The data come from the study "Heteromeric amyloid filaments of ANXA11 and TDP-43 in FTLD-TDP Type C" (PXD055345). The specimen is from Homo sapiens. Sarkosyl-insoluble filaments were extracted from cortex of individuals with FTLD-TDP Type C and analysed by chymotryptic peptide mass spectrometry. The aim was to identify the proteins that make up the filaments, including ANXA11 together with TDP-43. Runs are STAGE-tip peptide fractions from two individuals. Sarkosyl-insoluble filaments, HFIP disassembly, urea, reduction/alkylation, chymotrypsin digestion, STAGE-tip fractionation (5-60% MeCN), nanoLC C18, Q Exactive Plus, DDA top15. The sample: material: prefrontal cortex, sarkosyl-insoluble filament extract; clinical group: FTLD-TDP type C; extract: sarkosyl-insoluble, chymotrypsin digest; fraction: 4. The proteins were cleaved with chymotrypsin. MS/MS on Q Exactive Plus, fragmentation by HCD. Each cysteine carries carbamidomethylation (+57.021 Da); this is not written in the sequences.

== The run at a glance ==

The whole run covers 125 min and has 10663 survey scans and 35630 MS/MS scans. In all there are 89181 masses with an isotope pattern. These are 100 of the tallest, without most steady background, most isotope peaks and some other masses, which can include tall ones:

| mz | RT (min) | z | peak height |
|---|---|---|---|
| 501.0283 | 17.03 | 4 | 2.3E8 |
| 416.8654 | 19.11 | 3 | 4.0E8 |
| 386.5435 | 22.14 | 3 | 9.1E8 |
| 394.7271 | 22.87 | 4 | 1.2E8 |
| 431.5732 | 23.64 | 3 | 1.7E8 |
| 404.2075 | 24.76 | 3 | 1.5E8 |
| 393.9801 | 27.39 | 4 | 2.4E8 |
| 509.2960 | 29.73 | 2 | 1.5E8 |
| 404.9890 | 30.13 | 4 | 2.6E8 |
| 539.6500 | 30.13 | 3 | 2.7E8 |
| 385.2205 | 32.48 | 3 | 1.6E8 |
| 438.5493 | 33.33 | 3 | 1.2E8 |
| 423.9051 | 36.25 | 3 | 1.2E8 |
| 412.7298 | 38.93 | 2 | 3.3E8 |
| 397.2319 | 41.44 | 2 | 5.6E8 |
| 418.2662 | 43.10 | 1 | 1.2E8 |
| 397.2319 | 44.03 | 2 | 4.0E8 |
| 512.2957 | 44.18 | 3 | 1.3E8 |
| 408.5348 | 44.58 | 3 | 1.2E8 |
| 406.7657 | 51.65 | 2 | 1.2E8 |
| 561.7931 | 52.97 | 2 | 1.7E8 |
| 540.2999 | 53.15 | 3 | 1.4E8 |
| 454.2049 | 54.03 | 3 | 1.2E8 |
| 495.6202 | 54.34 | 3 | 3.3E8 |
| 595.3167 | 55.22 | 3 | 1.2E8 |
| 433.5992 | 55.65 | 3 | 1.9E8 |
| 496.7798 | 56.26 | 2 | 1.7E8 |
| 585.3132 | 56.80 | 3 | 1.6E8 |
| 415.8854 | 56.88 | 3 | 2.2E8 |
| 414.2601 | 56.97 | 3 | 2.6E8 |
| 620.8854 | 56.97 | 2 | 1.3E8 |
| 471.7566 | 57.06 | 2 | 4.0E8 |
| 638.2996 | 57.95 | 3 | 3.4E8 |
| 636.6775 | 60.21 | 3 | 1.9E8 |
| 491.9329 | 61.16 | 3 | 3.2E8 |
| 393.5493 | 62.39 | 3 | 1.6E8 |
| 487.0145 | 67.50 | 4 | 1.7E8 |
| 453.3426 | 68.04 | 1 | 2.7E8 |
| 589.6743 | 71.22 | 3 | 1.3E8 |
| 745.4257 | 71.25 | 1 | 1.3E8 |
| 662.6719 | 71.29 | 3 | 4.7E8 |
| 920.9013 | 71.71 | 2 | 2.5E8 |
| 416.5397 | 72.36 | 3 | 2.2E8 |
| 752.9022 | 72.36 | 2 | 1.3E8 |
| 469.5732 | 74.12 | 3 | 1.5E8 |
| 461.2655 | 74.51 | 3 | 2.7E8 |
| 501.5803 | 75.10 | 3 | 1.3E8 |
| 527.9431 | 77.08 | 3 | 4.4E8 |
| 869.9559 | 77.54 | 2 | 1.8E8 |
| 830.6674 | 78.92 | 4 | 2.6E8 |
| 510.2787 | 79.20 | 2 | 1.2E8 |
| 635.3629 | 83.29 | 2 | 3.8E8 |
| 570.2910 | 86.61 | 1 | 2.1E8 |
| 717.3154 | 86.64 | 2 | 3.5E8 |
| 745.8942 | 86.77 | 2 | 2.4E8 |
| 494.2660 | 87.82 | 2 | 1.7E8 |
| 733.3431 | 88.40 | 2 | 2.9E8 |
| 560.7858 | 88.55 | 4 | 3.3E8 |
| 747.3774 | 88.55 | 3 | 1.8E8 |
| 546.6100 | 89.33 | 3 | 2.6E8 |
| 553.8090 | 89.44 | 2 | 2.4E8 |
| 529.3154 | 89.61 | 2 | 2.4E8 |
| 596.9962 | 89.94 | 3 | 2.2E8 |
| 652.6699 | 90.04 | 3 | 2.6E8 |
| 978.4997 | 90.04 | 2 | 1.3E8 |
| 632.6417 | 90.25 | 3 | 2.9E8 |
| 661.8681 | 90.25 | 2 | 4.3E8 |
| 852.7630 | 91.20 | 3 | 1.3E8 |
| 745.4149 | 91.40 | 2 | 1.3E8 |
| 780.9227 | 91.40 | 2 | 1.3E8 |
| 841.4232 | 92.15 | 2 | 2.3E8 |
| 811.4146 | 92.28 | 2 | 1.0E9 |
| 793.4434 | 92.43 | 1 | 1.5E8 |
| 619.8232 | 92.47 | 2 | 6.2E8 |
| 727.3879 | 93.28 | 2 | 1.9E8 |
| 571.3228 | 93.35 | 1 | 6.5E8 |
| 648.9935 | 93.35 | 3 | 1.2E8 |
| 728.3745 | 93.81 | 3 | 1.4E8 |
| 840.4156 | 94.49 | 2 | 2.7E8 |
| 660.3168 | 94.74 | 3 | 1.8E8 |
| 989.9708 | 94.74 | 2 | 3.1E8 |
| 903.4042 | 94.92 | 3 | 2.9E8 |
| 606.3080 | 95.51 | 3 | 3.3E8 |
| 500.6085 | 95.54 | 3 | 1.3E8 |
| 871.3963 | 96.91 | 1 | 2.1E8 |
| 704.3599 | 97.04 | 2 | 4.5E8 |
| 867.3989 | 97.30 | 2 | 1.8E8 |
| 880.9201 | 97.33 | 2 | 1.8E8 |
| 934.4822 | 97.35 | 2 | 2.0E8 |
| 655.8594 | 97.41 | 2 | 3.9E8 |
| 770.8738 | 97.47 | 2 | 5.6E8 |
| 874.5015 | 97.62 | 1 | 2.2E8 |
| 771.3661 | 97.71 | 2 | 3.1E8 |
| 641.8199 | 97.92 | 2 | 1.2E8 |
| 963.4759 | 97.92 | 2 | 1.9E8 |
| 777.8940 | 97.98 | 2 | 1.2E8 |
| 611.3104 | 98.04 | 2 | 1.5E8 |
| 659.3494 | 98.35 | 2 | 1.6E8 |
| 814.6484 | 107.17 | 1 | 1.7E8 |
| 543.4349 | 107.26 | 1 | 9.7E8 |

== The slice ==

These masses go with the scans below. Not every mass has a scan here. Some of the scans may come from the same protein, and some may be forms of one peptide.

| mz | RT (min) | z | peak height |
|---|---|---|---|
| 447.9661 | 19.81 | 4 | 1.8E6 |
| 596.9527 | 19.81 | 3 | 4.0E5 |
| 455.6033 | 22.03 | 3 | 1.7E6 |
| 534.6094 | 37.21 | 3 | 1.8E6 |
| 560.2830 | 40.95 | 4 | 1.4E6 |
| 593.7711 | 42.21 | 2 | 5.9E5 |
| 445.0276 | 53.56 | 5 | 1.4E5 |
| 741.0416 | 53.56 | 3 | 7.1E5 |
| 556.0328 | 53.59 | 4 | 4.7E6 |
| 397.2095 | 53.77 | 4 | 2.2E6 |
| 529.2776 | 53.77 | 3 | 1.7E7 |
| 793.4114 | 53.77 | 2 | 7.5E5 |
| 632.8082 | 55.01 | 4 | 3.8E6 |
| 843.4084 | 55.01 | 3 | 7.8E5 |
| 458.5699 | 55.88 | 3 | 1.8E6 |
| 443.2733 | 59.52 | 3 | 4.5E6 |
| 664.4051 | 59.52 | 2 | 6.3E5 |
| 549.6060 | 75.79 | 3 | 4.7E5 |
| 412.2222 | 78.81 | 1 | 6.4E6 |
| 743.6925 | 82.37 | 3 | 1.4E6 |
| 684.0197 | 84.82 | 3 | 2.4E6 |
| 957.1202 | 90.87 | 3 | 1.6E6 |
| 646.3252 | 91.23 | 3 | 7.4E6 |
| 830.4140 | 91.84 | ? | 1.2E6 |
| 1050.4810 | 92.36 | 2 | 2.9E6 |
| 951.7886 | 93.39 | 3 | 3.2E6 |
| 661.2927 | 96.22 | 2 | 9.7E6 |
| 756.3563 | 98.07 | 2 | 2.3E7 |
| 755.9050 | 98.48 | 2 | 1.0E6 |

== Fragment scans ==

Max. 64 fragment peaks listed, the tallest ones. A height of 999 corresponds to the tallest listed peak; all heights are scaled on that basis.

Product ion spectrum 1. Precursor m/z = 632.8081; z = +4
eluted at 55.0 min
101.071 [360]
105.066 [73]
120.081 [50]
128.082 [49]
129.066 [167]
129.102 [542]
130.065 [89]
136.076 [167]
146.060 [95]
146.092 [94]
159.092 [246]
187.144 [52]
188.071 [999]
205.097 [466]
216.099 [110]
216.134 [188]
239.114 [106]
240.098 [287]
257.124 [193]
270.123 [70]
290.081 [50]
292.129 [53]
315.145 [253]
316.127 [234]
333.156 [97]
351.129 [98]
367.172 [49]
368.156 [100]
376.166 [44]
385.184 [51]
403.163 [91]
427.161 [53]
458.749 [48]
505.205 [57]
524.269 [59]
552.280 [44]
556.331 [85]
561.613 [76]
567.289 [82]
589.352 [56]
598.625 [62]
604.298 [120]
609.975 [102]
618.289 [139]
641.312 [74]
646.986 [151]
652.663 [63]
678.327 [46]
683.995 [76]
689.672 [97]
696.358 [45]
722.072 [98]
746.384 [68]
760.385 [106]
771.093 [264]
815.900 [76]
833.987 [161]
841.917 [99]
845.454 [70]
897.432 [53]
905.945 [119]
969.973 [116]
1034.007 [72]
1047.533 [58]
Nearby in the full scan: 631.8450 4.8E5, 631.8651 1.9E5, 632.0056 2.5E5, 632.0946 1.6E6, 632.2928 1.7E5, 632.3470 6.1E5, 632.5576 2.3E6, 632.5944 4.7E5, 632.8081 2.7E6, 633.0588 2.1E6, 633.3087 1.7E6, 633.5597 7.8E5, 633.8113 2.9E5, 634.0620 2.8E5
Marked peaks: {"y1 +W": 205.10, "y2 +Q": 333.16, "b2 +SK": 216.13, "b3 +C": 376.17, "b4 +E": 505.21, "b5 +I": 618.29, "b6 +K": 746.38, "b7 +V": 845.45, "b8²⁺ +A": 458.75, "b9 +M": 1047.53, "b9²⁺": 524.27, "b12²⁺ +SKE": 696.36, "b13²⁺ +Q": 760.39, "b14²⁺ +Y": 841.92, "b14³⁺": 561.61, "b15²⁺ +Q": 905.95, "b15³⁺": 604.30, "b16²⁺ +Q": 969.97, "b16³⁺": 646.99, "b17²⁺ +Q": 1034.01, "b17³⁺": 689.67, "y2-H2O": 315.15, "y2-NH3": 316.13, "b15-NH3²⁺": 897.43, "internal-QQQ": 385.18, "internal-CEI": 403.16, "Q immonium": 101.07, "Y immonium": 136.08, "W immonium": 159.09}
Interpretation: SKCEIKVAMSKEQYQQQQQW selected as M+1 (confidence 99%)

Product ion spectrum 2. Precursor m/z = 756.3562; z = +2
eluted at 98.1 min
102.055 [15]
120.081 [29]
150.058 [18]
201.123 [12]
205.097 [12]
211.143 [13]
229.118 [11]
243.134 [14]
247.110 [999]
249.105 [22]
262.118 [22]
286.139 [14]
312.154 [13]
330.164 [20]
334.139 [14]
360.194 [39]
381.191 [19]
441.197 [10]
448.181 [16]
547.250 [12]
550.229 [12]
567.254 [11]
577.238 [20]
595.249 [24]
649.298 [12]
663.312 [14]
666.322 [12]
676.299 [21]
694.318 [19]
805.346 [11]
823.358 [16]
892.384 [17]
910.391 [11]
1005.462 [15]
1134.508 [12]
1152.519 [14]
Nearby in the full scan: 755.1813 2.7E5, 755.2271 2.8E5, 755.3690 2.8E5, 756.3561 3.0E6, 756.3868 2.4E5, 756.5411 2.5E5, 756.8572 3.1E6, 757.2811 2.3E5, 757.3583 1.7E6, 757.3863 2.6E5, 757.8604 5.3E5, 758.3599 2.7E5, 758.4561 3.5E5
Marked peaks: {"y1 +M": 150.06, "y2 +P": 247.11, "y3 +L": 360.19, "b2 +FG": 205.10, "b3 +G": 262.12, "b6 +FGE": 595.25, "b7 +V": 694.32, "b8 +E": 823.36, "b9 +S": 910.39, "b11 +IE": 1152.52, "b6-H2O": 577.24, "b8-H2O": 805.35, "b9-H2O": 892.38, "b10-H2O": 1005.46, "b11-H2O": 1134.51, "a6": 567.25, "a7": 666.32, "internal-SI": 201.12, "internal-LP": 211.14, "internal-EV": 229.12, "internal-IE": 243.13, "internal-GEV": 286.14, "internal-ESI-H2O": 312.15, "internal-ESI": 330.16, "internal-FGE": 334.14, "E immonium": 102.06, "F immonium": 120.08}
Interpretation: FGGFGEVESIELPM (confidence 99%)

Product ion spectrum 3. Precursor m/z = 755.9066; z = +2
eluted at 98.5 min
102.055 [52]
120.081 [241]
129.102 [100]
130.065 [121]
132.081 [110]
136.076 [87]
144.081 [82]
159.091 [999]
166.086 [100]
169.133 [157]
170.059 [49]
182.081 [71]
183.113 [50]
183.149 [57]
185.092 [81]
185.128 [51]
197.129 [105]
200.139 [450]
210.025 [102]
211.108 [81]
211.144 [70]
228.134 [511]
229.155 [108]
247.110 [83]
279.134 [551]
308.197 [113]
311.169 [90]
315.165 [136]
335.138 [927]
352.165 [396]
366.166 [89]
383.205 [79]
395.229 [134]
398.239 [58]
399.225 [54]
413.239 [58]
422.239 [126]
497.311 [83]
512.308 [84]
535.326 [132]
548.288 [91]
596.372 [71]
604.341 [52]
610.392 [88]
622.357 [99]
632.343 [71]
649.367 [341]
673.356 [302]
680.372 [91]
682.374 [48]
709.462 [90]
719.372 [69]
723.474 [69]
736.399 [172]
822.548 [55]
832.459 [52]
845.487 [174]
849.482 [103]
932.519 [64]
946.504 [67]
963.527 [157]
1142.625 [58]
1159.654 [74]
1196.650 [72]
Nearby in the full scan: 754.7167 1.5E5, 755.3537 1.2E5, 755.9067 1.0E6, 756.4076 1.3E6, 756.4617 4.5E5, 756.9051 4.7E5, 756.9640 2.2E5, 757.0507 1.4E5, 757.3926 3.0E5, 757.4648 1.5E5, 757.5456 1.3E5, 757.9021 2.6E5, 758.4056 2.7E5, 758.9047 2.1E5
Marked peaks: {"y1 +F": 166.09, "y2 +W": 352.17, "y4 +PV": 548.29, "y10": 1196.65, "b2 +NI": 228.13, "b3 +S": 315.17, "b6 +PPL": 622.36, "b7 +N": 736.40, "b8 +L": 849.48, "b9 +N": 963.53, "b11 +PV": 1159.65, "b2-NH3": 211.11, "b6-H2O": 604.34, "b7-NH3": 719.37, "b8-NH3": 832.46, "b9-NH3": 946.50, "b11-NH3": 1142.63, "a2": 200.14, "internal-PV-CO": 169.13, "internal-PL-CO": 183.15, "internal-SP": 185.09, "internal-PV": 197.13, "internal-PL": 211.14, "internal-PPL": 308.20, "internal-NPV": 311.17, "internal-PVW": 383.21, "internal-ISPP": 395.23, "internal-PPLN": 422.24, "internal-PPLNL": 535.33, "internal-PPLNLN": 649.37, "F immonium": 120.08, "W immonium": 159.09}
Interpretation: NISPPLNLNPVWF (confidence 99%)

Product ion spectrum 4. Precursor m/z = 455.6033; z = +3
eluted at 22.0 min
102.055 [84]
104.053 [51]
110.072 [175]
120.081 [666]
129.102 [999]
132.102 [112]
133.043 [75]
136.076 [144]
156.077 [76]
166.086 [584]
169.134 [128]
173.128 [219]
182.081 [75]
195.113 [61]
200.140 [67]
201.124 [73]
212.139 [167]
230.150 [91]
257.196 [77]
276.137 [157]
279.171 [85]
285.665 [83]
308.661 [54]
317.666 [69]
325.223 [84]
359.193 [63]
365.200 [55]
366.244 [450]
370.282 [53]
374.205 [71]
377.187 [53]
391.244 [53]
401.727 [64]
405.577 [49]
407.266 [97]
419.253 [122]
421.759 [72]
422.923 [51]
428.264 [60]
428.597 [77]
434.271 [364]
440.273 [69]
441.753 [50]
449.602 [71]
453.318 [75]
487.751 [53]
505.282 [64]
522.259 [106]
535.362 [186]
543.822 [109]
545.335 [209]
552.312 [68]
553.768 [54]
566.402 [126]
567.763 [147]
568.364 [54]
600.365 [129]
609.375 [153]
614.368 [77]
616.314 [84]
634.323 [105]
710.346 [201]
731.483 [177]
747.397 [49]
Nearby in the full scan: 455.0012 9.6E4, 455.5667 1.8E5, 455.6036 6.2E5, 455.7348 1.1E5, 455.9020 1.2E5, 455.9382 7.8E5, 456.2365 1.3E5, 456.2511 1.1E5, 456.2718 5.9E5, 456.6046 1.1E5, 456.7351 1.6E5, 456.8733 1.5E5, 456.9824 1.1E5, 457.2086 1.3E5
Marked peaks: {"y1 +F": 166.09, "y2 +I": 279.17, "y3 +K": 407.27, "y4 +K": 535.36, "y6 +PV": 731.48, "y6²⁺": 366.24, "y9²⁺ +TKE": 545.34, "b2 +M[Oxidation]K": 276.14, "b3 +T": 377.19, "b4 +K": 505.28, "b5 +E": 634.32, "b5²⁺": 317.67, "b9²⁺": 543.82, "b10²⁺ +I": 600.37, "y7-H2O²⁺": 421.76, "b2-CH4SO": 212.14, "b5-H2O": 616.31, "b5-H2O²⁺": 308.66, "precursor-CH4SO³⁺": 434.27, "precursor-H2O³⁺": 449.60, "internal-KT": 230.15, "internal-KK": 257.20, "internal-PVK": 325.22, "internal-TKE": 359.19, "internal-KKI": 370.28, "internal-PVKK": 453.32, "internal-PVKKI": 566.40, "E immonium": 102.06, "M immonium": 104.05, "F immonium": 120.08}
Interpretation: M[Oxidation]KTKEPVKKIF (confidence 99%)

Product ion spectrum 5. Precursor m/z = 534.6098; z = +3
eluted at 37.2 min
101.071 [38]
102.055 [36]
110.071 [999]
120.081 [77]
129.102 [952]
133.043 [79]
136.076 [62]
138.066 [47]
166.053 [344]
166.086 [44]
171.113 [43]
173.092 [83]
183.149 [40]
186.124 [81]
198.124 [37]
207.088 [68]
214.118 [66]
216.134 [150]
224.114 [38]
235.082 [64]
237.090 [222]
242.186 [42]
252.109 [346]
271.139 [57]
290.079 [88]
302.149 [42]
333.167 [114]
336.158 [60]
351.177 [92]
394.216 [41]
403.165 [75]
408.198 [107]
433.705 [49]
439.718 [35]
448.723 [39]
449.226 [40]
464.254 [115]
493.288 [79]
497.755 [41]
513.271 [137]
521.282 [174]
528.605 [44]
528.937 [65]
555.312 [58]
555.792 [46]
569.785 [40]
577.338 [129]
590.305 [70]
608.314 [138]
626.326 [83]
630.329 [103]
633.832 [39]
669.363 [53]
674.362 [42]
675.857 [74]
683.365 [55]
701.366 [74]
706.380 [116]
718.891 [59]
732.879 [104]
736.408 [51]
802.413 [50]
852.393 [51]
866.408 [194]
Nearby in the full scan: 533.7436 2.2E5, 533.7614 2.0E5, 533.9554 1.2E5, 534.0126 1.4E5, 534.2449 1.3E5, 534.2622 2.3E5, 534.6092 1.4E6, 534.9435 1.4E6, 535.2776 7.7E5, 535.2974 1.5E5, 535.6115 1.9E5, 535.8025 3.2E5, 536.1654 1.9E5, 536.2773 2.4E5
Marked peaks: {"y1 +M[Oxidation]": 166.05, "y2 +A": 237.09, "y3 +V": 336.16, "y4 +K": 464.25, "y5 +I": 577.34, "y6 +E": 706.38, "y7 +C": 866.41, "y7²⁺": 433.71, "y8²⁺ +K": 497.76, "y11²⁺ +GLS": 626.33, "y12²⁺ +V": 675.86, "y13²⁺ +N": 732.88, "b2 +HN": 252.11, "b3 +V": 351.18, "b4 +G": 408.20, "b5 +L": 521.28, "b6 +S": 608.31, "b7 +K": 736.41, "b8²⁺ +C": 448.72, "b10²⁺ +EI": 569.79, "b11²⁺ +K": 633.83, "b12²⁺ +V": 683.37, "b13²⁺ +A": 718.89, "y2-CH4SO": 173.09, "y7-CH4SO": 802.41, "b2-NH3": 235.08, "b3-H2O": 333.17, "b6-H2O": 590.31, "b8-H2O²⁺": 439.72, "b12-H2O²⁺": 674.36, "a2": 224.11, "a5": 493.29, "precursor-H2O³⁺": 528.61, "precursor-NH3³⁺": 528.94, "internal-GL": 171.11, "internal-NV-CO": 186.12, "internal-SK-H2O": 198.12, "internal-NV": 214.12, "internal-SK": 216.13, "internal-IK": 242.19, "internal-NVG": 271.14, "internal-CE": 290.08, "internal-CEI": 403.17, "E immonium": 102.06, "H immonium": 110.07, "C(cam) immonium": 133.04, "b8²⁺ isotope": 449.23}
Interpretation: HNVGLSKCEIKVAM[Oxidation] (confidence 99%)

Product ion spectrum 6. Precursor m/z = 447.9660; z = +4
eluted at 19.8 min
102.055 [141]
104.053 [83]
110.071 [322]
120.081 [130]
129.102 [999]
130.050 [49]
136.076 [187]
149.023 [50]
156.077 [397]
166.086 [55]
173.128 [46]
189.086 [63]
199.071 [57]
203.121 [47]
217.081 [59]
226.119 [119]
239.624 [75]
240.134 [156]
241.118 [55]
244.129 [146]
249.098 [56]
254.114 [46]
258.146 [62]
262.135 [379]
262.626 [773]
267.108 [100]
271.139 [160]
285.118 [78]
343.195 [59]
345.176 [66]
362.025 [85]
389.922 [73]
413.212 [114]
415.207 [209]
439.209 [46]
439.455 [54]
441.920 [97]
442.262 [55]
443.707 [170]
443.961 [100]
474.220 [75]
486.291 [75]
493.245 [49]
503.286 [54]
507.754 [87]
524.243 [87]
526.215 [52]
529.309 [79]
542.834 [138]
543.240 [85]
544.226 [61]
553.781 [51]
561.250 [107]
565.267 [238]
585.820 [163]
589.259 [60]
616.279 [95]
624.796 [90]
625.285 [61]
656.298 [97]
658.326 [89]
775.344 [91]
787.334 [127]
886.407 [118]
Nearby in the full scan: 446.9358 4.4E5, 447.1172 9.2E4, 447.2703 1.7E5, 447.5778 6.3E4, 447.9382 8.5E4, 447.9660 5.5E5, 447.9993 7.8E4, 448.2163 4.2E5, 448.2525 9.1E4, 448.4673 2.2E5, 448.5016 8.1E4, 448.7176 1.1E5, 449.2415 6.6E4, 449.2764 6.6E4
Marked peaks: {"y1 +H": 156.08, "y2 +E": 285.12, "y3 +K": 413.21, "y4²⁺ +Q": 271.14, "y5 +D": 656.30, "y6 +M": 787.33, "y7 +V": 886.41, "y7²⁺": 443.71, "y8²⁺ +K": 507.75, "y9²⁺ +D": 565.27, "b2 +KE": 258.15, "b3 +S": 345.18, "b4 +E": 474.22, "b5 +S": 561.25, "b7 +VD": 775.34, "b11²⁺": 624.80, "y2-H2O": 267.11, "y4-NH3": 524.24, "y4-H2O²⁺": 262.14, "y4-NH3²⁺": 262.63, "b2-H2O": 240.13, "b2-NH3": 241.12, "b5-H2O": 543.24, "b5-NH3": 544.23, "b9-NH3²⁺": 493.25, "b11-NH3²⁺": 616.28, "internal-ES-CO": 189.09, "internal-ES-H2O": 199.07, "internal-ES": 217.08, "internal-DK": 244.13, "internal-VDK": 343.20, "internal-VDKV": 442.26, "E immonium": 102.06, "M immonium": 104.05, "H immonium": 110.07}
Interpretation: KESESVDKVMDQKEH (confidence 99%)

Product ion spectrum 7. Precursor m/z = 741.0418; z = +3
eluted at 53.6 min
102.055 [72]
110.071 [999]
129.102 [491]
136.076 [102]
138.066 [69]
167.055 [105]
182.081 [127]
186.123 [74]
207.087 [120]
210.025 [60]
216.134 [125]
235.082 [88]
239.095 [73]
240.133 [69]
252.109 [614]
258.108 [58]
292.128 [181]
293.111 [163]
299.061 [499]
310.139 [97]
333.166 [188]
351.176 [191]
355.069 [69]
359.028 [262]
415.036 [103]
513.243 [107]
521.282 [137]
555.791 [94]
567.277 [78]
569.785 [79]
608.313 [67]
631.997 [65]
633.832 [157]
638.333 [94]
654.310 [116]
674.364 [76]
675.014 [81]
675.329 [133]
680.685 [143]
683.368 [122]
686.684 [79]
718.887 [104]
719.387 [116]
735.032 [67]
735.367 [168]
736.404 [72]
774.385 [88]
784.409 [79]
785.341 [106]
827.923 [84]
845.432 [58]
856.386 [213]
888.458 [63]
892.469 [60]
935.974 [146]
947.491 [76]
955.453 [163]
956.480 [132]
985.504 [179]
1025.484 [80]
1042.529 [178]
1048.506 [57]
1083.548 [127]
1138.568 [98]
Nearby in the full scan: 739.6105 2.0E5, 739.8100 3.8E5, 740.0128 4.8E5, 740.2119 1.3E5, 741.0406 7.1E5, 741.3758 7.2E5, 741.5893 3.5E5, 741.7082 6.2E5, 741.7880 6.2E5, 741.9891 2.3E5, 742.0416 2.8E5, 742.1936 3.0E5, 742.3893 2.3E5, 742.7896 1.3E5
Against scan 5, this peptide measures about 619.30 Da heavier. Shared peaks include scan 5's b3, b5, b6, b7, b10²⁺, b11²⁺, b12²⁺ and b13²⁺. Moved by the same mass, divided by the ion's charge: that scan's y1 to 785.34 (y6 here), y2 to 856.39 (y7 here), y3 to 955.45 (y8 here), y4 to 1083.55 (y9 here), y11²⁺ to 935.97 (y16²⁺ here).
Marked peaks: {"y1 +Y": 182.08, "y2 +Q": 310.14, "y4 +KE": 567.28, "y5 +S": 654.31, "y6 +M": 785.34, "y7 +A": 856.39, "y8 +V": 955.45, "y9 +K": 1083.55, "y16²⁺": 935.97, "y17²⁺ +V": 985.50, "y18²⁺ +N": 1042.53, "b2 +HN": 252.11, "b3 +V": 351.18, "b5 +GL": 521.28, "b6 +S": 608.31, "b7 +K": 736.40, "b9 +CE": 1025.48, "b9²⁺": 513.24, "b10 +I": 1138.57, "b10²⁺": 569.79, "b11²⁺ +K": 633.83, "b12²⁺ +V": 683.37, "b13²⁺ +A": 718.89, "b14²⁺ +M": 784.41, "b15²⁺ +S": 827.92, "b17²⁺ +KE": 956.48, "y2-H2O": 292.13, "y2-NH3": 293.11, "b2-NH3": 235.08, "b3-H2O": 333.17, "b7-NH3": 719.39, "b12-H2O²⁺": 674.36, "b17-H2O²⁺": 947.49, "precursor-H2O³⁺": 735.03, "precursor-NH3³⁺": 735.37, "internal-SK": 216.13, "internal-EQ": 258.11, "E immonium": 102.06, "H immonium": 110.07, "Y immonium": 136.08}
Interpretation: HNVGLSKCEIKVAMSKEQY (confidence 99%)

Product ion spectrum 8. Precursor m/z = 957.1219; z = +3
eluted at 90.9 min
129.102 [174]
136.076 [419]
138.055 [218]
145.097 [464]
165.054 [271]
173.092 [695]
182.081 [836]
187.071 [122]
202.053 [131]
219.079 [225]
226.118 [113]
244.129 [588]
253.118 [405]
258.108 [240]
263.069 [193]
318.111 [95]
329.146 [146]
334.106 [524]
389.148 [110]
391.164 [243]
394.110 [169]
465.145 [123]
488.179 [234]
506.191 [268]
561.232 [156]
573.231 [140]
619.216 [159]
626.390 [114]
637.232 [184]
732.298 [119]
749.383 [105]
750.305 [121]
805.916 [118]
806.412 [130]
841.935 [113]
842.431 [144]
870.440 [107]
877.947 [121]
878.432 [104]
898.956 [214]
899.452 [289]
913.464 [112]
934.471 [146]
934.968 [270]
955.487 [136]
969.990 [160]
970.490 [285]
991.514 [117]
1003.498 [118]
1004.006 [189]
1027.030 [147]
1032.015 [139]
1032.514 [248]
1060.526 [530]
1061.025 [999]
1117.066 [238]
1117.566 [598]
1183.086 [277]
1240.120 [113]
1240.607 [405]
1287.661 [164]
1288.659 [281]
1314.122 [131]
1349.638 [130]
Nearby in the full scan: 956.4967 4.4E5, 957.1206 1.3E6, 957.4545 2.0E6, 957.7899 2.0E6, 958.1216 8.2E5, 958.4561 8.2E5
Marked peaks: {"y1 +Y": 182.08, "y2 +A": 253.12, "y18²⁺": 1003.50, "y19²⁺ +G": 1032.02, "y20²⁺ +G": 1060.53, "y21²⁺ +L": 1117.07, "b2 +TA": 173.09, "b3 +A": 244.13, "b4 +M[Oxidation]": 391.16, "b5 +D": 506.19, "b6 +M": 637.23, "b3-H2O": 226.12, "b5-H2O": 488.18, "b6-CH4SO": 573.23, "b6-H2O": 619.22, "b7-H2O": 732.30, "a2": 145.10, "internal-ADA": 258.11, "internal-ADAA": 329.15, "internal-AM[Oxidation]D": 334.11, "internal-M[Oxidation]DM": 394.11, "internal-AM[Oxidation]DM": 465.15, "Y immonium": 136.08, "y18²⁺ isotope": 1004.01, "y19²⁺ isotope": 1032.51, "y20²⁺ isotope": 1061.03, "y21²⁺ isotope": 1117.57}
Interpretation: TAAM[Oxidation]DMLGGPGIESQCRKVDIIADAAY (confidence 90%)

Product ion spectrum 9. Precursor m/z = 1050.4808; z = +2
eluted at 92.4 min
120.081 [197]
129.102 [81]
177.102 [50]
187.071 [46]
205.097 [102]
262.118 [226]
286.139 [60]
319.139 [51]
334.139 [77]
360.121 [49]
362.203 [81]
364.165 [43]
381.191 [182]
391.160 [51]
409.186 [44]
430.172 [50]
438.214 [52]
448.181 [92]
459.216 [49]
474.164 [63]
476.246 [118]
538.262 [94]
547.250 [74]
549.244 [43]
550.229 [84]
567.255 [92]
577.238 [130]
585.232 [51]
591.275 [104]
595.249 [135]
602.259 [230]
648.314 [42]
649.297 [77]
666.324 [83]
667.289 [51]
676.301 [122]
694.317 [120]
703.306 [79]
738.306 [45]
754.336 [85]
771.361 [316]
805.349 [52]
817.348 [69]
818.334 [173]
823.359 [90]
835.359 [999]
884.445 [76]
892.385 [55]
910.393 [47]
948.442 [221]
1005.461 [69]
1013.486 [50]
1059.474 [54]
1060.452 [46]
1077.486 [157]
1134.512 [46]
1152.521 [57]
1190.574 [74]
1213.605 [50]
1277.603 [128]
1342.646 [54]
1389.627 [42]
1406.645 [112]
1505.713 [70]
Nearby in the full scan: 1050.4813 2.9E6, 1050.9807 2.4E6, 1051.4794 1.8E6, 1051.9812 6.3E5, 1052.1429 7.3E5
Against scan 2, this peptide measures about 588.25 Da heavier. Shared peaks include that scan's b2, b3, b6, b7, b8, b9 and b11. Shifted by that mass: that scan's y1 to 738.31 (y6 here), y2 to 835.36 (y7 here), y3 to 948.44 (y8 here).
Marked peaks: {"y3 +KTN": 362.20, "y4 +N": 476.25, "y5 +D": 591.28, "y6 +M[Oxidation]": 738.31, "y7 +P": 835.36, "y8 +L": 948.44, "y9 +E": 1077.49, "y10 +I": 1190.57, "y11 +S": 1277.60, "y12 +E": 1406.65, "y13 +V": 1505.71, "b2 +FG": 205.10, "b3 +G": 262.12, "b4 +F": 409.19, "b6 +GE": 595.25, "b7 +V": 694.32, "b8 +E": 823.36, "b9 +S": 910.39, "b11 +IE": 1152.52, "y4-NH3": 459.22, "y7-CH4SO": 771.36, "y7-H2O": 817.35, "y7-NH3": 818.33, "y8-CH4SO": 884.45, "y9-CH4SO": 1013.49, "y9-H2O": 1059.47, "y9-NH3": 1060.45, "y11-CH4SO": 1213.61, "y12-CH4SO": 1342.65, "y12-NH3": 1389.63, "b6-H2O": 577.24, "b7-H2O": 676.30, "b8-H2O": 805.35, "b9-H2O": 892.39, "b10-H2O": 1005.46, "b11-H2O": 1134.51, "a2": 177.10, "a4": 381.19, "a6": 567.26, "a7": 666.32, "internal-GE": 187.07, "internal-GEV": 286.14, "internal-GGFG": 319.14, "internal-FGE": 334.14, "internal-PM[Oxidation]D": 360.12, "internal-GFGE": 391.16, "internal-PM[Oxidation]DN": 474.16, "internal-PM[Oxidation]DNK": 602.26, "internal-PM[Oxidation]DNKT": 703.31, "F immonium": 120.08}
Interpretation: FGGFGEVESIELPM[Oxidation]DNKTN (confidence 98%)

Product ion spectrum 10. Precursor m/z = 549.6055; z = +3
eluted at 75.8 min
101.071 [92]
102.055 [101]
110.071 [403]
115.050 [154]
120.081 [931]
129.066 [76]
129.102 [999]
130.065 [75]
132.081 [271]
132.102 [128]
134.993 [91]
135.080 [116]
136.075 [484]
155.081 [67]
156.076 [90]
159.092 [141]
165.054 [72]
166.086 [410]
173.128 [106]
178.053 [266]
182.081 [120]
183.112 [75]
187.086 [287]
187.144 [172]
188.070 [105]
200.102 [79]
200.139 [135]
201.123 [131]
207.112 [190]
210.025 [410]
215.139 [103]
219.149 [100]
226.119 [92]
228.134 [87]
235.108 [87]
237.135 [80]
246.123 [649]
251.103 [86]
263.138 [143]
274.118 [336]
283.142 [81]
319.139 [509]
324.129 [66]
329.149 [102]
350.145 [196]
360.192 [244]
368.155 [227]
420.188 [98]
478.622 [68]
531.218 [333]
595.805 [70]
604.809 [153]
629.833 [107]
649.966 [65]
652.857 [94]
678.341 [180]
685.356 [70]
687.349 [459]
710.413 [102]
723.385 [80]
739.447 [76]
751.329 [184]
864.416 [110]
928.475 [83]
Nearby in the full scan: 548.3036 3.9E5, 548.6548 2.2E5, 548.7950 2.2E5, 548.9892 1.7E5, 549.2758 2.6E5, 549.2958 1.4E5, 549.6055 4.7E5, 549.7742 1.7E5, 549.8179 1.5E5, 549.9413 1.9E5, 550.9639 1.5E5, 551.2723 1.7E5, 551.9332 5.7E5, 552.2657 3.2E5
Marked peaks: {"y1 +F": 166.09, "y2 +Y": 329.15, "y5 +LKD": 685.36, "y7 +KD": 928.48, "y10²⁺ +TTK": 629.83, "y11²⁺ +D": 687.35, "b2 +SW": 274.12, "y11-H2O²⁺": 678.34, "a2": 246.12, "F immonium": 120.08, "Y immonium": 136.08, "W immonium": 159.09}
Interpretation: SWDTTKKDLKDYF (confidence 99%)

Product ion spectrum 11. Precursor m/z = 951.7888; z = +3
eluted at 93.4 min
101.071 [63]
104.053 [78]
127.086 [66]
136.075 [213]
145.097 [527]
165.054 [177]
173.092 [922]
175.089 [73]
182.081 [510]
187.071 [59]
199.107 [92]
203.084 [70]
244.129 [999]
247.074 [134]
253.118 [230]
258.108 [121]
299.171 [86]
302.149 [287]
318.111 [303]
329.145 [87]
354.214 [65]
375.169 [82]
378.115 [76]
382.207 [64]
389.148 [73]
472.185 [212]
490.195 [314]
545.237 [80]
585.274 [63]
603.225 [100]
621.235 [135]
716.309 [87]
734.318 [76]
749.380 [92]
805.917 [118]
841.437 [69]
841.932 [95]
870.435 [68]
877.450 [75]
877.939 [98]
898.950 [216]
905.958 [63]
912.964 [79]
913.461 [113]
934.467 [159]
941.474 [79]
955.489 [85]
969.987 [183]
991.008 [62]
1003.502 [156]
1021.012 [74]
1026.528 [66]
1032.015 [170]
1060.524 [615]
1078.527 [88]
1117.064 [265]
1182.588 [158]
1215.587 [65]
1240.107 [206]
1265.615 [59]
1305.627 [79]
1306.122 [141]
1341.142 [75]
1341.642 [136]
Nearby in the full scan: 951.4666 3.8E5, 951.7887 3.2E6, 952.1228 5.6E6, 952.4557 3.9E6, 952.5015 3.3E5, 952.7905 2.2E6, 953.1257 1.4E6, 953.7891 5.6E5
Compared with scan 8, this peptide measures about 16.00 Da lighter. The peaks in common include that scan's b2, b3, y1, y2, y18²⁺, y19²⁺, y20²⁺ and y21²⁺. Shifted by that mass: that scan's b4 to 375.17, b5 to 490.20, b6 to 621.24.
Marked peaks: {"y1 +Y": 182.08, "y2 +A": 253.12, "y18²⁺": 1003.50, "y19²⁺ +G": 1032.02, "y20²⁺ +G": 1060.52, "y21²⁺ +L": 1117.06, "y22²⁺ +M": 1182.59, "y23²⁺ +D": 1240.11, "y24²⁺ +M": 1305.63, "y25²⁺ +A": 1341.14, "b2 +TA": 173.09, "b3 +A": 244.13, "b4 +M": 375.17, "b5 +D": 490.20, "b6 +M": 621.24, "b7 +L": 734.32, "b24²⁺": 1265.62, "b5-H2O": 472.19, "b6-H2O": 603.23, "b7-H2O": 716.31, "a2": 145.10, "internal-AM-CO": 175.09, "internal-AD": 187.07, "internal-AM": 203.08, "internal-MD": 247.07, "internal-ADA": 258.11, "internal-AMD": 318.11, "internal-ADAA": 329.15, "internal-MDM": 378.12, "internal-AAMD": 389.15, "Q immonium": 101.07, "M immonium": 104.05, "Y immonium": 136.08, "y24²⁺ isotope": 1306.12, "y25²⁺ isotope": 1341.64}
Interpretation: TAAMDMLGGPGIESQCRKVDIIADAAY (confidence 90%)

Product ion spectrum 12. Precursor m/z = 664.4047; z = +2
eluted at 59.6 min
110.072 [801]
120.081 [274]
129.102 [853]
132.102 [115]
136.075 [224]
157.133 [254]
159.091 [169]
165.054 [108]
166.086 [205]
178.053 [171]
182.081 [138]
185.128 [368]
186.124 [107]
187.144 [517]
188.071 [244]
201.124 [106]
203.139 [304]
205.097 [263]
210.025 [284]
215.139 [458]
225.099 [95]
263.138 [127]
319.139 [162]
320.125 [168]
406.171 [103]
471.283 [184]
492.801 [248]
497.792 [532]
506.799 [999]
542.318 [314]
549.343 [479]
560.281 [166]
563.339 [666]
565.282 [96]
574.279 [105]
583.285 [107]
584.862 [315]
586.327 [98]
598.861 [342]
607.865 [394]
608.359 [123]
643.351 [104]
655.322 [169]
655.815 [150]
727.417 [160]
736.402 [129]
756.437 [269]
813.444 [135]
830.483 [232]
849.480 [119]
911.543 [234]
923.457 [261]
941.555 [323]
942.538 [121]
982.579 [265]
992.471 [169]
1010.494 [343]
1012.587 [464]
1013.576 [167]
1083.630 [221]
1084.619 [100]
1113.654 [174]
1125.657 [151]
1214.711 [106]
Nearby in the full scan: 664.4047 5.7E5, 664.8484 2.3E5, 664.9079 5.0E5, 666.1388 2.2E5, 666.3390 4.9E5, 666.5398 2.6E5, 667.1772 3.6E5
Marked peaks: {"y1 +L": 132.10, "y2 +A": 203.14, "y13": 1214.71, "y13²⁺": 607.87, "b2 +IT": 215.14, "b6": 586.33, "b7 +G": 643.35, "b8 +I": 756.44, "b10 +GK": 941.56, "b10²⁺": 471.28, "b11 +A": 1012.59, "b11²⁺": 506.80, "b12 +I": 1125.66, "b12²⁺": 563.34, "b13²⁺ +A": 598.86, "y2-H2O": 185.13, "b11-H2O²⁺": 497.79, "a2": 187.14}
Interpretation: ITGASRGIGKAIAL (confidence 99%)

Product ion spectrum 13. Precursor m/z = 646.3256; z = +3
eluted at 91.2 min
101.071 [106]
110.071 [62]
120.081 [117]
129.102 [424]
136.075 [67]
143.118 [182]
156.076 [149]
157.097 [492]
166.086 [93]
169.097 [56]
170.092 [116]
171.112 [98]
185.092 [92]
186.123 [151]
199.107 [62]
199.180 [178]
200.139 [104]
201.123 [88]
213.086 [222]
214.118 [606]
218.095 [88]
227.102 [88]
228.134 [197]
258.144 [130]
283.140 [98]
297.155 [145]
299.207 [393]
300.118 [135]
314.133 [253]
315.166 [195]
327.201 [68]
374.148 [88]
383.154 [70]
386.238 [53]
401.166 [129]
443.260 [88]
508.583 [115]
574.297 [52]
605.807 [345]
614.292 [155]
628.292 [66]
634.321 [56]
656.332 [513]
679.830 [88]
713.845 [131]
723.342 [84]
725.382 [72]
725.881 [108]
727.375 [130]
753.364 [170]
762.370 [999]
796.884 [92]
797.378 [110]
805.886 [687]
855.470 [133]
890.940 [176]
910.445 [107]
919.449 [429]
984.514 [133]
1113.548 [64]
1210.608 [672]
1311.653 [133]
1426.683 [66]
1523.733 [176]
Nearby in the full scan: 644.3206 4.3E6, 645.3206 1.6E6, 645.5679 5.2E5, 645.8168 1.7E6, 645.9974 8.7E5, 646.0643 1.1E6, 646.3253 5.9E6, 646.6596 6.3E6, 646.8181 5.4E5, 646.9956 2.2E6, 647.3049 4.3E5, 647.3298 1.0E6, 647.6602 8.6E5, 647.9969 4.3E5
Marked peaks: {"y1 +F": 166.09, "y4 +REY": 614.29, "y6 +KI": 855.47, "y7 +E": 984.51, "y8 +E": 1113.55, "y10 +TP": 1311.65, "y10²⁺": 656.33, "y11 +D": 1426.68, "y11²⁺": 713.85, "y12 +P": 1523.73, "y12²⁺": 762.37, "y13²⁺ +S": 805.89, "y15²⁺ +GL": 890.94, "y16²⁺ +G": 919.45, "b2 +VG": 157.10, "b3 +G": 214.12, "b4 +L": 327.20, "y12-H2O²⁺": 753.36, "y13-H2O²⁺": 796.88, "y13-NH3²⁺": 797.38, "y16-H2O²⁺": 910.45, "a2": 129.10, "a3": 186.12, "a4": 299.21, "internal-GL-CO": 143.12, "internal-GL": 171.11, "internal-SP": 185.09, "internal-TP": 199.11, "internal-LS": 201.12, "internal-PD": 213.09, "internal-PE": 227.10, "internal-GGL": 228.13, "internal-EK": 258.14, "internal-SPD": 300.12, "internal-PDT": 314.13, "internal-GGLS": 315.17, "internal-SPDT": 401.17, "F immonium": 120.08, "Y immonium": 136.08}
Interpretation: VGGLSPDTPEEKIREYF (confidence 99%)

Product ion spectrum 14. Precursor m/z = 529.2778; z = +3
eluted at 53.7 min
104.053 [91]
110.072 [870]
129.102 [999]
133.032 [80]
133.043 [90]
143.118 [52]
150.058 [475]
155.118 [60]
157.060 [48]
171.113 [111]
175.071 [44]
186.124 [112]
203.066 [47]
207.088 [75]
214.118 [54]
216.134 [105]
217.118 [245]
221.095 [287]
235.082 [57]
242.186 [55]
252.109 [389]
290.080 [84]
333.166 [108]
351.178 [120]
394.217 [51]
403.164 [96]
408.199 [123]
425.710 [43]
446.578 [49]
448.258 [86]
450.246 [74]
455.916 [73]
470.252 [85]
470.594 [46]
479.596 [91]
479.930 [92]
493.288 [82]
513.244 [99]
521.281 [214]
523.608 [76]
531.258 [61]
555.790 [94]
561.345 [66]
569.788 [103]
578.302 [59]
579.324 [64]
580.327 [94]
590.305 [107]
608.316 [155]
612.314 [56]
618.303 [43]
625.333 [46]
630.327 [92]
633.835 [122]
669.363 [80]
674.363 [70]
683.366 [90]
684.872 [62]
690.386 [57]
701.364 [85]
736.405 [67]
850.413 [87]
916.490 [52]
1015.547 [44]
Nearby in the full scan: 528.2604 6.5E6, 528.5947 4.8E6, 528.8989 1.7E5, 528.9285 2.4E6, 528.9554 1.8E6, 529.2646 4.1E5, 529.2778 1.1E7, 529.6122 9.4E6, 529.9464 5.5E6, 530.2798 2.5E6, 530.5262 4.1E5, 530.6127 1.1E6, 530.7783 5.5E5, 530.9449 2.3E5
Relative to scan 5, this peptide measures about 16.00 Da lighter. Recurring here: that scan's b3, b4, b5, b6, b7, b10²⁺, b11²⁺ and b12²⁺. Shifted by that mass: scan 5's y1 to 150.06, y2 to 221.10, y4 to 448.26, y5 to 561.35, y6 to 690.39.
Marked peaks: {"y1 +M": 150.06, "y2 +A": 221.10, "y4 +KV": 448.26, "y5 +I": 561.35, "y6 +E": 690.39, "y7 +C": 850.41, "y7²⁺": 425.71, "b2 +HN": 252.11, "b3 +V": 351.18, "b4 +G": 408.20, "b5 +L": 521.28, "b6 +S": 608.32, "b7 +K": 736.41, "b9²⁺ +CE": 513.24, "b10²⁺ +I": 569.79, "b11²⁺ +K": 633.84, "b12²⁺ +V": 683.37, "b2-NH3": 235.08, "b3-H2O": 333.17, "b6-H2O": 590.31, "b12-H2O²⁺": 674.36, "a5": 493.29, "precursor-NH3³⁺": 523.61, "internal-GL-CO": 143.12, "internal-GL": 171.11, "internal-NV-CO": 186.12, "internal-NV": 214.12, "internal-SK": 216.13, "internal-IK": 242.19, "internal-CE": 290.08, "internal-CEI": 403.16, "internal-KCEI": 531.26, "M immonium": 104.05, "H immonium": 110.07, "C(cam) immonium": 133.04}
Interpretation: HNVGLSKCEIKVAM (confidence 99%)

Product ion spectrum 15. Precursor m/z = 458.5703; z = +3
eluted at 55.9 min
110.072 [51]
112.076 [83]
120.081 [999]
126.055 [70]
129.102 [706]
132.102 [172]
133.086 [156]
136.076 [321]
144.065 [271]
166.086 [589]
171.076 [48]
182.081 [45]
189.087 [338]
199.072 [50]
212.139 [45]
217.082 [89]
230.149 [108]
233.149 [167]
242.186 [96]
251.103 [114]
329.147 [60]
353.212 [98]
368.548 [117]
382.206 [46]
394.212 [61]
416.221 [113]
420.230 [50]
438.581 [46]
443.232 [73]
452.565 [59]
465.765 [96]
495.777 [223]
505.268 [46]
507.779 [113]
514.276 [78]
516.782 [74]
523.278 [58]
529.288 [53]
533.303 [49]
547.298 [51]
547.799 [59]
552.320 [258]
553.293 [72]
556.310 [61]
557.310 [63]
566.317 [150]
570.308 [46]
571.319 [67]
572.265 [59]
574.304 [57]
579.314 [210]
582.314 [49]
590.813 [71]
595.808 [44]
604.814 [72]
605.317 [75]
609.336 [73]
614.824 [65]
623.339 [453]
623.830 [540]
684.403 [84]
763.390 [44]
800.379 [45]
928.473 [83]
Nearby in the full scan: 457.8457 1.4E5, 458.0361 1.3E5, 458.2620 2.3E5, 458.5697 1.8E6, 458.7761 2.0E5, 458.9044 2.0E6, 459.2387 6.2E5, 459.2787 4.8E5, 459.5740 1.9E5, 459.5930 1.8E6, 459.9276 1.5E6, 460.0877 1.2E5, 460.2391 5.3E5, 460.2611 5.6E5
Relative to scan 10, the neutral mass is about 273.11 Da lighter. Shared peaks include that scan's y1, y2 and y7.
Marked peaks: {"y1 +F": 166.09, "y2 +Y": 329.15, "y4 +KD": 572.27, "y6 +DL": 800.38, "y7 +K": 928.47, "y9²⁺ +TK": 579.31, "y10³⁺ +T": 420.23, "b2 +DT": 217.08, "b8²⁺": 465.77, "b9²⁺ +D": 523.28, "b10²⁺ +Y": 604.81, "y9-H2O²⁺": 570.31, "b2-H2O": 199.07, "b5-H2O": 556.31, "b9-H2O²⁺": 514.28, "b10-H2O²⁺": 595.81, "a2": 189.09, "precursor-H2O³⁺": 452.57, "F immonium": 120.08, "Y immonium": 136.08, "b10²⁺ isotope": 605.32}
Interpretation: DTTKKDLKDYF (confidence 99%)

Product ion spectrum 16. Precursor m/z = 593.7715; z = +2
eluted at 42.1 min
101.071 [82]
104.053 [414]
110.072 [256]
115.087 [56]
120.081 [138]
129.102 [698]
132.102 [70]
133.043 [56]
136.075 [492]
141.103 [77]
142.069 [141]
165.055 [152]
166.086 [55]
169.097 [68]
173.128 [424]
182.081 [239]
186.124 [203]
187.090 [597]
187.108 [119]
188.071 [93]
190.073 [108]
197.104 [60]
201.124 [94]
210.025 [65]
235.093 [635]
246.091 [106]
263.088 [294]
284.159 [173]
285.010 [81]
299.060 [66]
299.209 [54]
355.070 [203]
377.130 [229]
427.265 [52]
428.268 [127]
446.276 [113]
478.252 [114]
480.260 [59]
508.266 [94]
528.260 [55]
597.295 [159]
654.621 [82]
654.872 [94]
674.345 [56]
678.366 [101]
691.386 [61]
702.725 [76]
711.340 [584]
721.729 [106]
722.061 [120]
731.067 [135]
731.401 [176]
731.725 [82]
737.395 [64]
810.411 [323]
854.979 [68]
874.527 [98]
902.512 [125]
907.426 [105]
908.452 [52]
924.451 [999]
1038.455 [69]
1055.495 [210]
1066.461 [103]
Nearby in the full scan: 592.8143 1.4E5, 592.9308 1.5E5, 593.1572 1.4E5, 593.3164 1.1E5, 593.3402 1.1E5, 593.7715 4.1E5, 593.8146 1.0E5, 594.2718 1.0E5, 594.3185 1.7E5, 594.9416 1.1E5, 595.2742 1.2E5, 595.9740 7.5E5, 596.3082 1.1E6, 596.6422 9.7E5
Marked peaks: {"y1 +Y": 182.08, "y5": 597.30, "y6 +N": 711.34, "y7 +V": 810.41, "y8 +N": 924.45, "y9 +M": 1055.50, "b2 +MM": 263.09, "b3 +N": 377.13, "y8-NH3": 907.43, "y9-NH3": 1038.46, "a2": 235.09, "internal-MN": 246.09, "M immonium": 104.05, "Y immonium": 136.08}
Interpretation: MMNVNTRGTY (confidence 99%)

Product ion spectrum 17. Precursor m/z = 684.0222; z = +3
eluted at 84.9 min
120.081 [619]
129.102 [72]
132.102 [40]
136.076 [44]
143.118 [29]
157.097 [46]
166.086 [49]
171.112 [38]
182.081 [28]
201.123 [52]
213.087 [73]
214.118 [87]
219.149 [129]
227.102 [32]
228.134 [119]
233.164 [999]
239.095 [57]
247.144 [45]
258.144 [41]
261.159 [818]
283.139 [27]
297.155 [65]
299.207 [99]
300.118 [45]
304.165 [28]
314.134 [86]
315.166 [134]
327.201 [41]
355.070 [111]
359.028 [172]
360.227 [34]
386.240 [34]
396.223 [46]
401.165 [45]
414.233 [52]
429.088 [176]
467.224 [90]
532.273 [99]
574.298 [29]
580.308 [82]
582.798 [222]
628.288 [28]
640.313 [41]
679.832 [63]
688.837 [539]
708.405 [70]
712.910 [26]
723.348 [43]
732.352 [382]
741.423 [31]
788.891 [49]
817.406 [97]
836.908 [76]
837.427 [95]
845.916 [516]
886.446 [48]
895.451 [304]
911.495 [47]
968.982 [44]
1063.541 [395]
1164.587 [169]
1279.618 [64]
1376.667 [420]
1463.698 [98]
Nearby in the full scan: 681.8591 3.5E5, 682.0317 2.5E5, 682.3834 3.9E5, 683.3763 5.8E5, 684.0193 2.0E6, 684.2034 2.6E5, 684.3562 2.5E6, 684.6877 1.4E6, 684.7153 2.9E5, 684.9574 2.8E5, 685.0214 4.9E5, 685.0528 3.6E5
Marked peaks: {"y1 +Y": 182.08, "y3 +RE": 467.22, "y4 +I": 580.31, "y5 +K": 708.41, "y8 +PEE": 1063.54, "y8²⁺": 532.27, "y9 +T": 1164.59, "y9²⁺": 582.80, "y10 +D": 1279.62, "y10²⁺": 640.31, "y11 +P": 1376.67, "y11²⁺": 688.84, "y12 +S": 1463.70, "y12²⁺": 732.35, "y13²⁺ +L": 788.89, "y14²⁺ +G": 817.41, "y15²⁺ +G": 845.92, "y16²⁺ +V": 895.45, "y17²⁺ +F": 968.98, "b2 +IF": 261.16, "b3 +V": 360.23, "y11-H2O²⁺": 679.83, "y12-H2O²⁺": 723.35, "y15-H2O²⁺": 836.91, "y16-H2O²⁺": 886.45, "a2": 233.16, "internal-VG-CO": 129.10, "internal-GL-CO": 143.12, "internal-VG": 157.10, "internal-GL": 171.11, "internal-LS": 201.12, "internal-PD": 213.09, "internal-VGG": 214.12, "internal-FV-CO": 219.15, "internal-PE": 227.10, "internal-GGL": 228.13, "internal-FV": 247.14, "internal-EK": 258.14, "internal-SPD": 300.12, "internal-FVG": 304.17, "internal-PDT": 314.13, "internal-GGLS": 315.17, "internal-VGGL": 327.20, "internal-SPDT": 401.17, "F immonium": 120.08, "Y immonium": 136.08}
Interpretation: IFVGGLSPDTPEEKIREY (confidence 99%)

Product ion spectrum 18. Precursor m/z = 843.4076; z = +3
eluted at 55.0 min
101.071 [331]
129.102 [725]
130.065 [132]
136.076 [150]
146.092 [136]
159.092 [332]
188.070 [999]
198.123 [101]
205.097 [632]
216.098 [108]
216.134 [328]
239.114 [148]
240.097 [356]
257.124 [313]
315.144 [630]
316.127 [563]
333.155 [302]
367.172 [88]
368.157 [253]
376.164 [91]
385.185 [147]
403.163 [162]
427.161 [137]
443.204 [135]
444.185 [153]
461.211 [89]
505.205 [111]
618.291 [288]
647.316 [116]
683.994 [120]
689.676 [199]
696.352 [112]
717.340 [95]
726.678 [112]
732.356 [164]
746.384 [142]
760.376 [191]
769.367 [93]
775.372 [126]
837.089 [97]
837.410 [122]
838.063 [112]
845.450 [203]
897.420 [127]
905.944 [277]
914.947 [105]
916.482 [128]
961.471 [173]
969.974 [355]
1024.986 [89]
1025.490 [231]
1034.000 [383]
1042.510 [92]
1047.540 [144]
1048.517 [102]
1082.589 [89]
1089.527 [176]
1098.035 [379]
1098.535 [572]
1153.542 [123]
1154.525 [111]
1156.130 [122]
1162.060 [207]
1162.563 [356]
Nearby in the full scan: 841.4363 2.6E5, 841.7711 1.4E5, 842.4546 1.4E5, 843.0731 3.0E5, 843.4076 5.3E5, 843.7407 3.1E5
Marked peaks: {"y1 +W": 205.10, "y2 +Q": 333.16, "y3 +Q": 461.21, "y5 +QQ": 717.34, "b2 +SK": 216.13, "b3 +C": 376.16, "b4 +E": 505.21, "b5 +I": 618.29, "b6 +K": 746.38, "b7 +V": 845.45, "b8 +A": 916.48, "b9 +M": 1047.54, "b12²⁺ +SKE": 696.35, "b13²⁺ +Q": 760.38, "b15²⁺ +YQ": 905.94, "b16²⁺ +Q": 969.97, "b17²⁺ +Q": 1034.00, "b18²⁺ +Q": 1098.04, "b19²⁺ +Q": 1162.06, "y2-H2O": 315.14, "y2-NH3": 316.13, "y3-H2O": 443.20, "y3-NH3": 444.19, "b2-H2O": 198.12, "b15-NH3²⁺": 897.42, "b16-NH3²⁺": 961.47, "b17-H2O²⁺": 1024.99, "b17-NH3²⁺": 1025.49, "b18-NH3²⁺": 1089.53, "b19-NH3²⁺": 1153.54, "internal-QQ": 257.12, "internal-QQQ": 385.19, "internal-CEI": 403.16, "Q immonium": 101.07, "Y immonium": 136.08, "W immonium": 159.09, "b18²⁺ isotope": 1098.54, "b19²⁺ isotope": 1162.56}
Interpretation: SKCEIKVAMSKEQYQQQQQW selected as M+1 (confidence 99%)

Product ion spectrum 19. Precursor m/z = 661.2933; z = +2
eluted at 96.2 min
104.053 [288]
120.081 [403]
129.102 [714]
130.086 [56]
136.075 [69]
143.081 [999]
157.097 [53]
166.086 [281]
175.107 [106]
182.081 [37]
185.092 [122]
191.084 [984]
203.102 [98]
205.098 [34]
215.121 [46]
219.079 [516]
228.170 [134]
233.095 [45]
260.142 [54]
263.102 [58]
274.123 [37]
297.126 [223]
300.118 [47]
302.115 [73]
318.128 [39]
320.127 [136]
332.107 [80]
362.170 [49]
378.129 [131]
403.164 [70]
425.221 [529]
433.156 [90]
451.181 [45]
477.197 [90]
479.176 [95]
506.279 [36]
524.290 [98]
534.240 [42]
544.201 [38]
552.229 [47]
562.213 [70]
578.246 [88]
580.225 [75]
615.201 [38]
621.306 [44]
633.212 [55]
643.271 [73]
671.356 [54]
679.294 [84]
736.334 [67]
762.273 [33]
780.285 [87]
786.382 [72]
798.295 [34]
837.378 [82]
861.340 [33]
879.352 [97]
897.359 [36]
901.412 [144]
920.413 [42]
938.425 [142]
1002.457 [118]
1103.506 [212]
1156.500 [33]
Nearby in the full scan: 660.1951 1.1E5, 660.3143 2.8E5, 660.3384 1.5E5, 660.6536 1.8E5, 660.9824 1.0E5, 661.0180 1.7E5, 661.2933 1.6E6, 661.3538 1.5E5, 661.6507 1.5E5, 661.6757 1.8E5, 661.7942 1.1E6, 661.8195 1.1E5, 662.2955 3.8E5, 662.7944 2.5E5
Marked peaks: {"y1 +F": 166.09, "y2 +M": 297.13, "y3 +K": 425.22, "y4 +V": 524.29, "y5 +F": 671.36, "y6 +D": 786.38, "y7 +D": 901.41, "y8 +T": 1002.46, "y9 +T": 1103.51, "b2 +SM": 219.08, "b3 +T": 320.13, "b7": 798.30, "b8 +V": 897.36, "b10 +KM": 1156.50, "y4-H2O": 506.28, "b3-H2O": 302.12, "b4-H2O": 403.16, "b6-H2O": 633.21, "b7-H2O": 780.29, "b8-H2O": 879.35, "a2": 191.08, "internal-TT-CO": 175.11, "internal-TT-H2O": 185.09, "internal-TT": 203.10, "internal-MT-CO": 205.10, "internal-VK": 228.17, "internal-MT": 233.10, "internal-KM": 260.14, "internal-DF": 263.10, "internal-TTD-H2O": 300.12, "internal-TTD": 318.13, "internal-TDD": 332.11, "internal-DFV": 362.17, "internal-DDF": 378.13, "internal-TTDD": 433.16, "internal-DDFV": 477.20, "internal-TDDF": 479.18, "M immonium": 104.05, "F immonium": 120.08}
Interpretation: SMTTDDFVKMF (confidence 99%)

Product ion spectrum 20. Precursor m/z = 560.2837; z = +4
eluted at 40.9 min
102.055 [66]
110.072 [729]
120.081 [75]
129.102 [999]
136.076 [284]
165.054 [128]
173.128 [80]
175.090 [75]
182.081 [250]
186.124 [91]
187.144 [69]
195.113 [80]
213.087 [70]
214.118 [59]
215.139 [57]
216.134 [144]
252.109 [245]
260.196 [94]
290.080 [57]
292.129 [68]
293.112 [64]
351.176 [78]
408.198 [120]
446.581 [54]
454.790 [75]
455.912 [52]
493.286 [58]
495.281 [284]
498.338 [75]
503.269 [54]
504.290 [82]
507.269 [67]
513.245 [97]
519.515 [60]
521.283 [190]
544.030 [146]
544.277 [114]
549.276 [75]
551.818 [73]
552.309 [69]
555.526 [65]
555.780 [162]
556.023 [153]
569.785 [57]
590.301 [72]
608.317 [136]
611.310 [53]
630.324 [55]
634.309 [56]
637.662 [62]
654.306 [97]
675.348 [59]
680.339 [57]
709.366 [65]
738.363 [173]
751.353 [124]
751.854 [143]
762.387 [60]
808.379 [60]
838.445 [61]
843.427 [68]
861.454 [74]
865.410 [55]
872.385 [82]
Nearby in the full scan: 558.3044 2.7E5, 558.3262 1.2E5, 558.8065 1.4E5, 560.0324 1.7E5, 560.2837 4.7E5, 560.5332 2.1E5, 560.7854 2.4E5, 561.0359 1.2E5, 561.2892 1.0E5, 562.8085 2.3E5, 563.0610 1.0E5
Marked peaks: {"y1 +Y": 182.08, "y5": 654.31, "y7 +AM[Oxidation]": 872.39, "y12²⁺": 751.35, "b2 +HN": 252.11, "b3 +V": 351.18, "b4 +G": 408.20, "b5 +L": 521.28, "b6 +S": 608.32, "b9²⁺ +KCE": 513.25, "b10²⁺ +I": 569.79, "b12³⁺ +KV": 455.91, "y2-H2O": 292.13, "y2-NH3": 293.11, "y7-CH4SO": 808.38, "b5-H2O": 503.27, "b6-H2O": 590.30, "a5": 493.29, "precursor-CH4SO⁴⁺": 544.03, "precursor-H2O⁴⁺": 555.53, "precursor-NH3⁴⁺": 555.78, "E immonium": 102.06, "H immonium": 110.07, "Y immonium": 136.08, "precursor-CH4SO⁴⁺ isotope": 544.28, "y12²⁺ isotope": 751.85}
Interpretation: HNVGLSKCEIKVAM[Oxidation]SKEQY selected as M+1 (confidence 99%)

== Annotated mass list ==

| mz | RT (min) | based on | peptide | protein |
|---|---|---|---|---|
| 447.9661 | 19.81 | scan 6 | KESESVDKVMDQKEH | HNRNPD |
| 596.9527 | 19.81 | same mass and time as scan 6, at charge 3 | KESESVDKVMDQKEH | HNRNPD |
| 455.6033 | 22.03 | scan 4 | M[Oxidation]KTKEPVKKIF | HNRNPD |
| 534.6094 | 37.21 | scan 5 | HNVGLSKCEIKVAM[Oxidation] | HNRNPD |
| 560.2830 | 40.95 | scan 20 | HNVGLSKCEIKVAM[Oxidation]SKEQY selected as M+1 | HNRNPD |
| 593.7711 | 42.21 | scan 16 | MMNVNTRGTY | HSDL2 |
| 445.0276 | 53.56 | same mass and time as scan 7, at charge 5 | HNVGLSKCEIKVAMSKEQY | HNRNPD |
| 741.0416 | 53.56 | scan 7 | HNVGLSKCEIKVAMSKEQY | HNRNPD |
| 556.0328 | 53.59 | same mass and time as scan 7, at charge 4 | HNVGLSKCEIKVAMSKEQY | HNRNPD |
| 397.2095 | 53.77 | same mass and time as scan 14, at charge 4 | HNVGLSKCEIKVAM | HNRNPD |
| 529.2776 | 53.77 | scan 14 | HNVGLSKCEIKVAM | HNRNPD |
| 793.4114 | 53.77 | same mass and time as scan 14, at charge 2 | HNVGLSKCEIKVAM | HNRNPD |
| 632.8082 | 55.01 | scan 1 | SKCEIKVAMSKEQYQQQQQW selected as M+1 | HNRNPD |
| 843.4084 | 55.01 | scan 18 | SKCEIKVAMSKEQYQQQQQW selected as M+1 | HNRNPD |
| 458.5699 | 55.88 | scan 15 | DTTKKDLKDYF | HNRNPD |
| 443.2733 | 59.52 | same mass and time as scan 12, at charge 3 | ITGASRGIGKAIAL | HSDL2 |
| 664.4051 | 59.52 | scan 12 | ITGASRGIGKAIAL | HSDL2 |
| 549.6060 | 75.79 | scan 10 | SWDTTKKDLKDYF | HNRNPD |
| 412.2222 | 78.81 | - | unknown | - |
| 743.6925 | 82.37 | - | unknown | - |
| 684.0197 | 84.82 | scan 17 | IFVGGLSPDTPEEKIREY | HNRNPD |
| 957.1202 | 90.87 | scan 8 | TAAM[Oxidation]DMLGGPGIESQCRKVDIIADAAY | HSDL2 |
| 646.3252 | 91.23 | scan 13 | VGGLSPDTPEEKIREYF | HNRNPD |
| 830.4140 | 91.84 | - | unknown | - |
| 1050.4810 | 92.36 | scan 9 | FGGFGEVESIELPM[Oxidation]DNKTN | HNRNPD |
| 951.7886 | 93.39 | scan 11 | TAAMDMLGGPGIESQCRKVDIIADAAY | HSDL2 |
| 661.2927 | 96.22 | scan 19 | SMTTDDFVKMF | HSDL2 |
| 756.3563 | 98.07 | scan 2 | FGGFGEVESIELPM | HNRNPD |
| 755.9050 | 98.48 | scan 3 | NISPPLNLNPVWF | HSDL2 |

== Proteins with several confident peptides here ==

- Scans 1, 2, 4, 5, 6, 7, 9, 10, 13, 14, 15, 17, 18 and 20: 11 peptides of Heterogeneous nuclear ribonucleoprotein D0 (HNRNPD, Q14103). These scans cover residues 105-117, 146-160, 175-220 and 245-269 of its 355 residues.
- Scans 3, 8, 11, 12, 16 and 19: 5 peptides of Hydroxysteroid dehydrogenase-like protein 2 (HSDL2, Q6YN16). These scans cover residues 15-28, 121-130, 150-162, 203-229 and 370-380 of its 418 residues.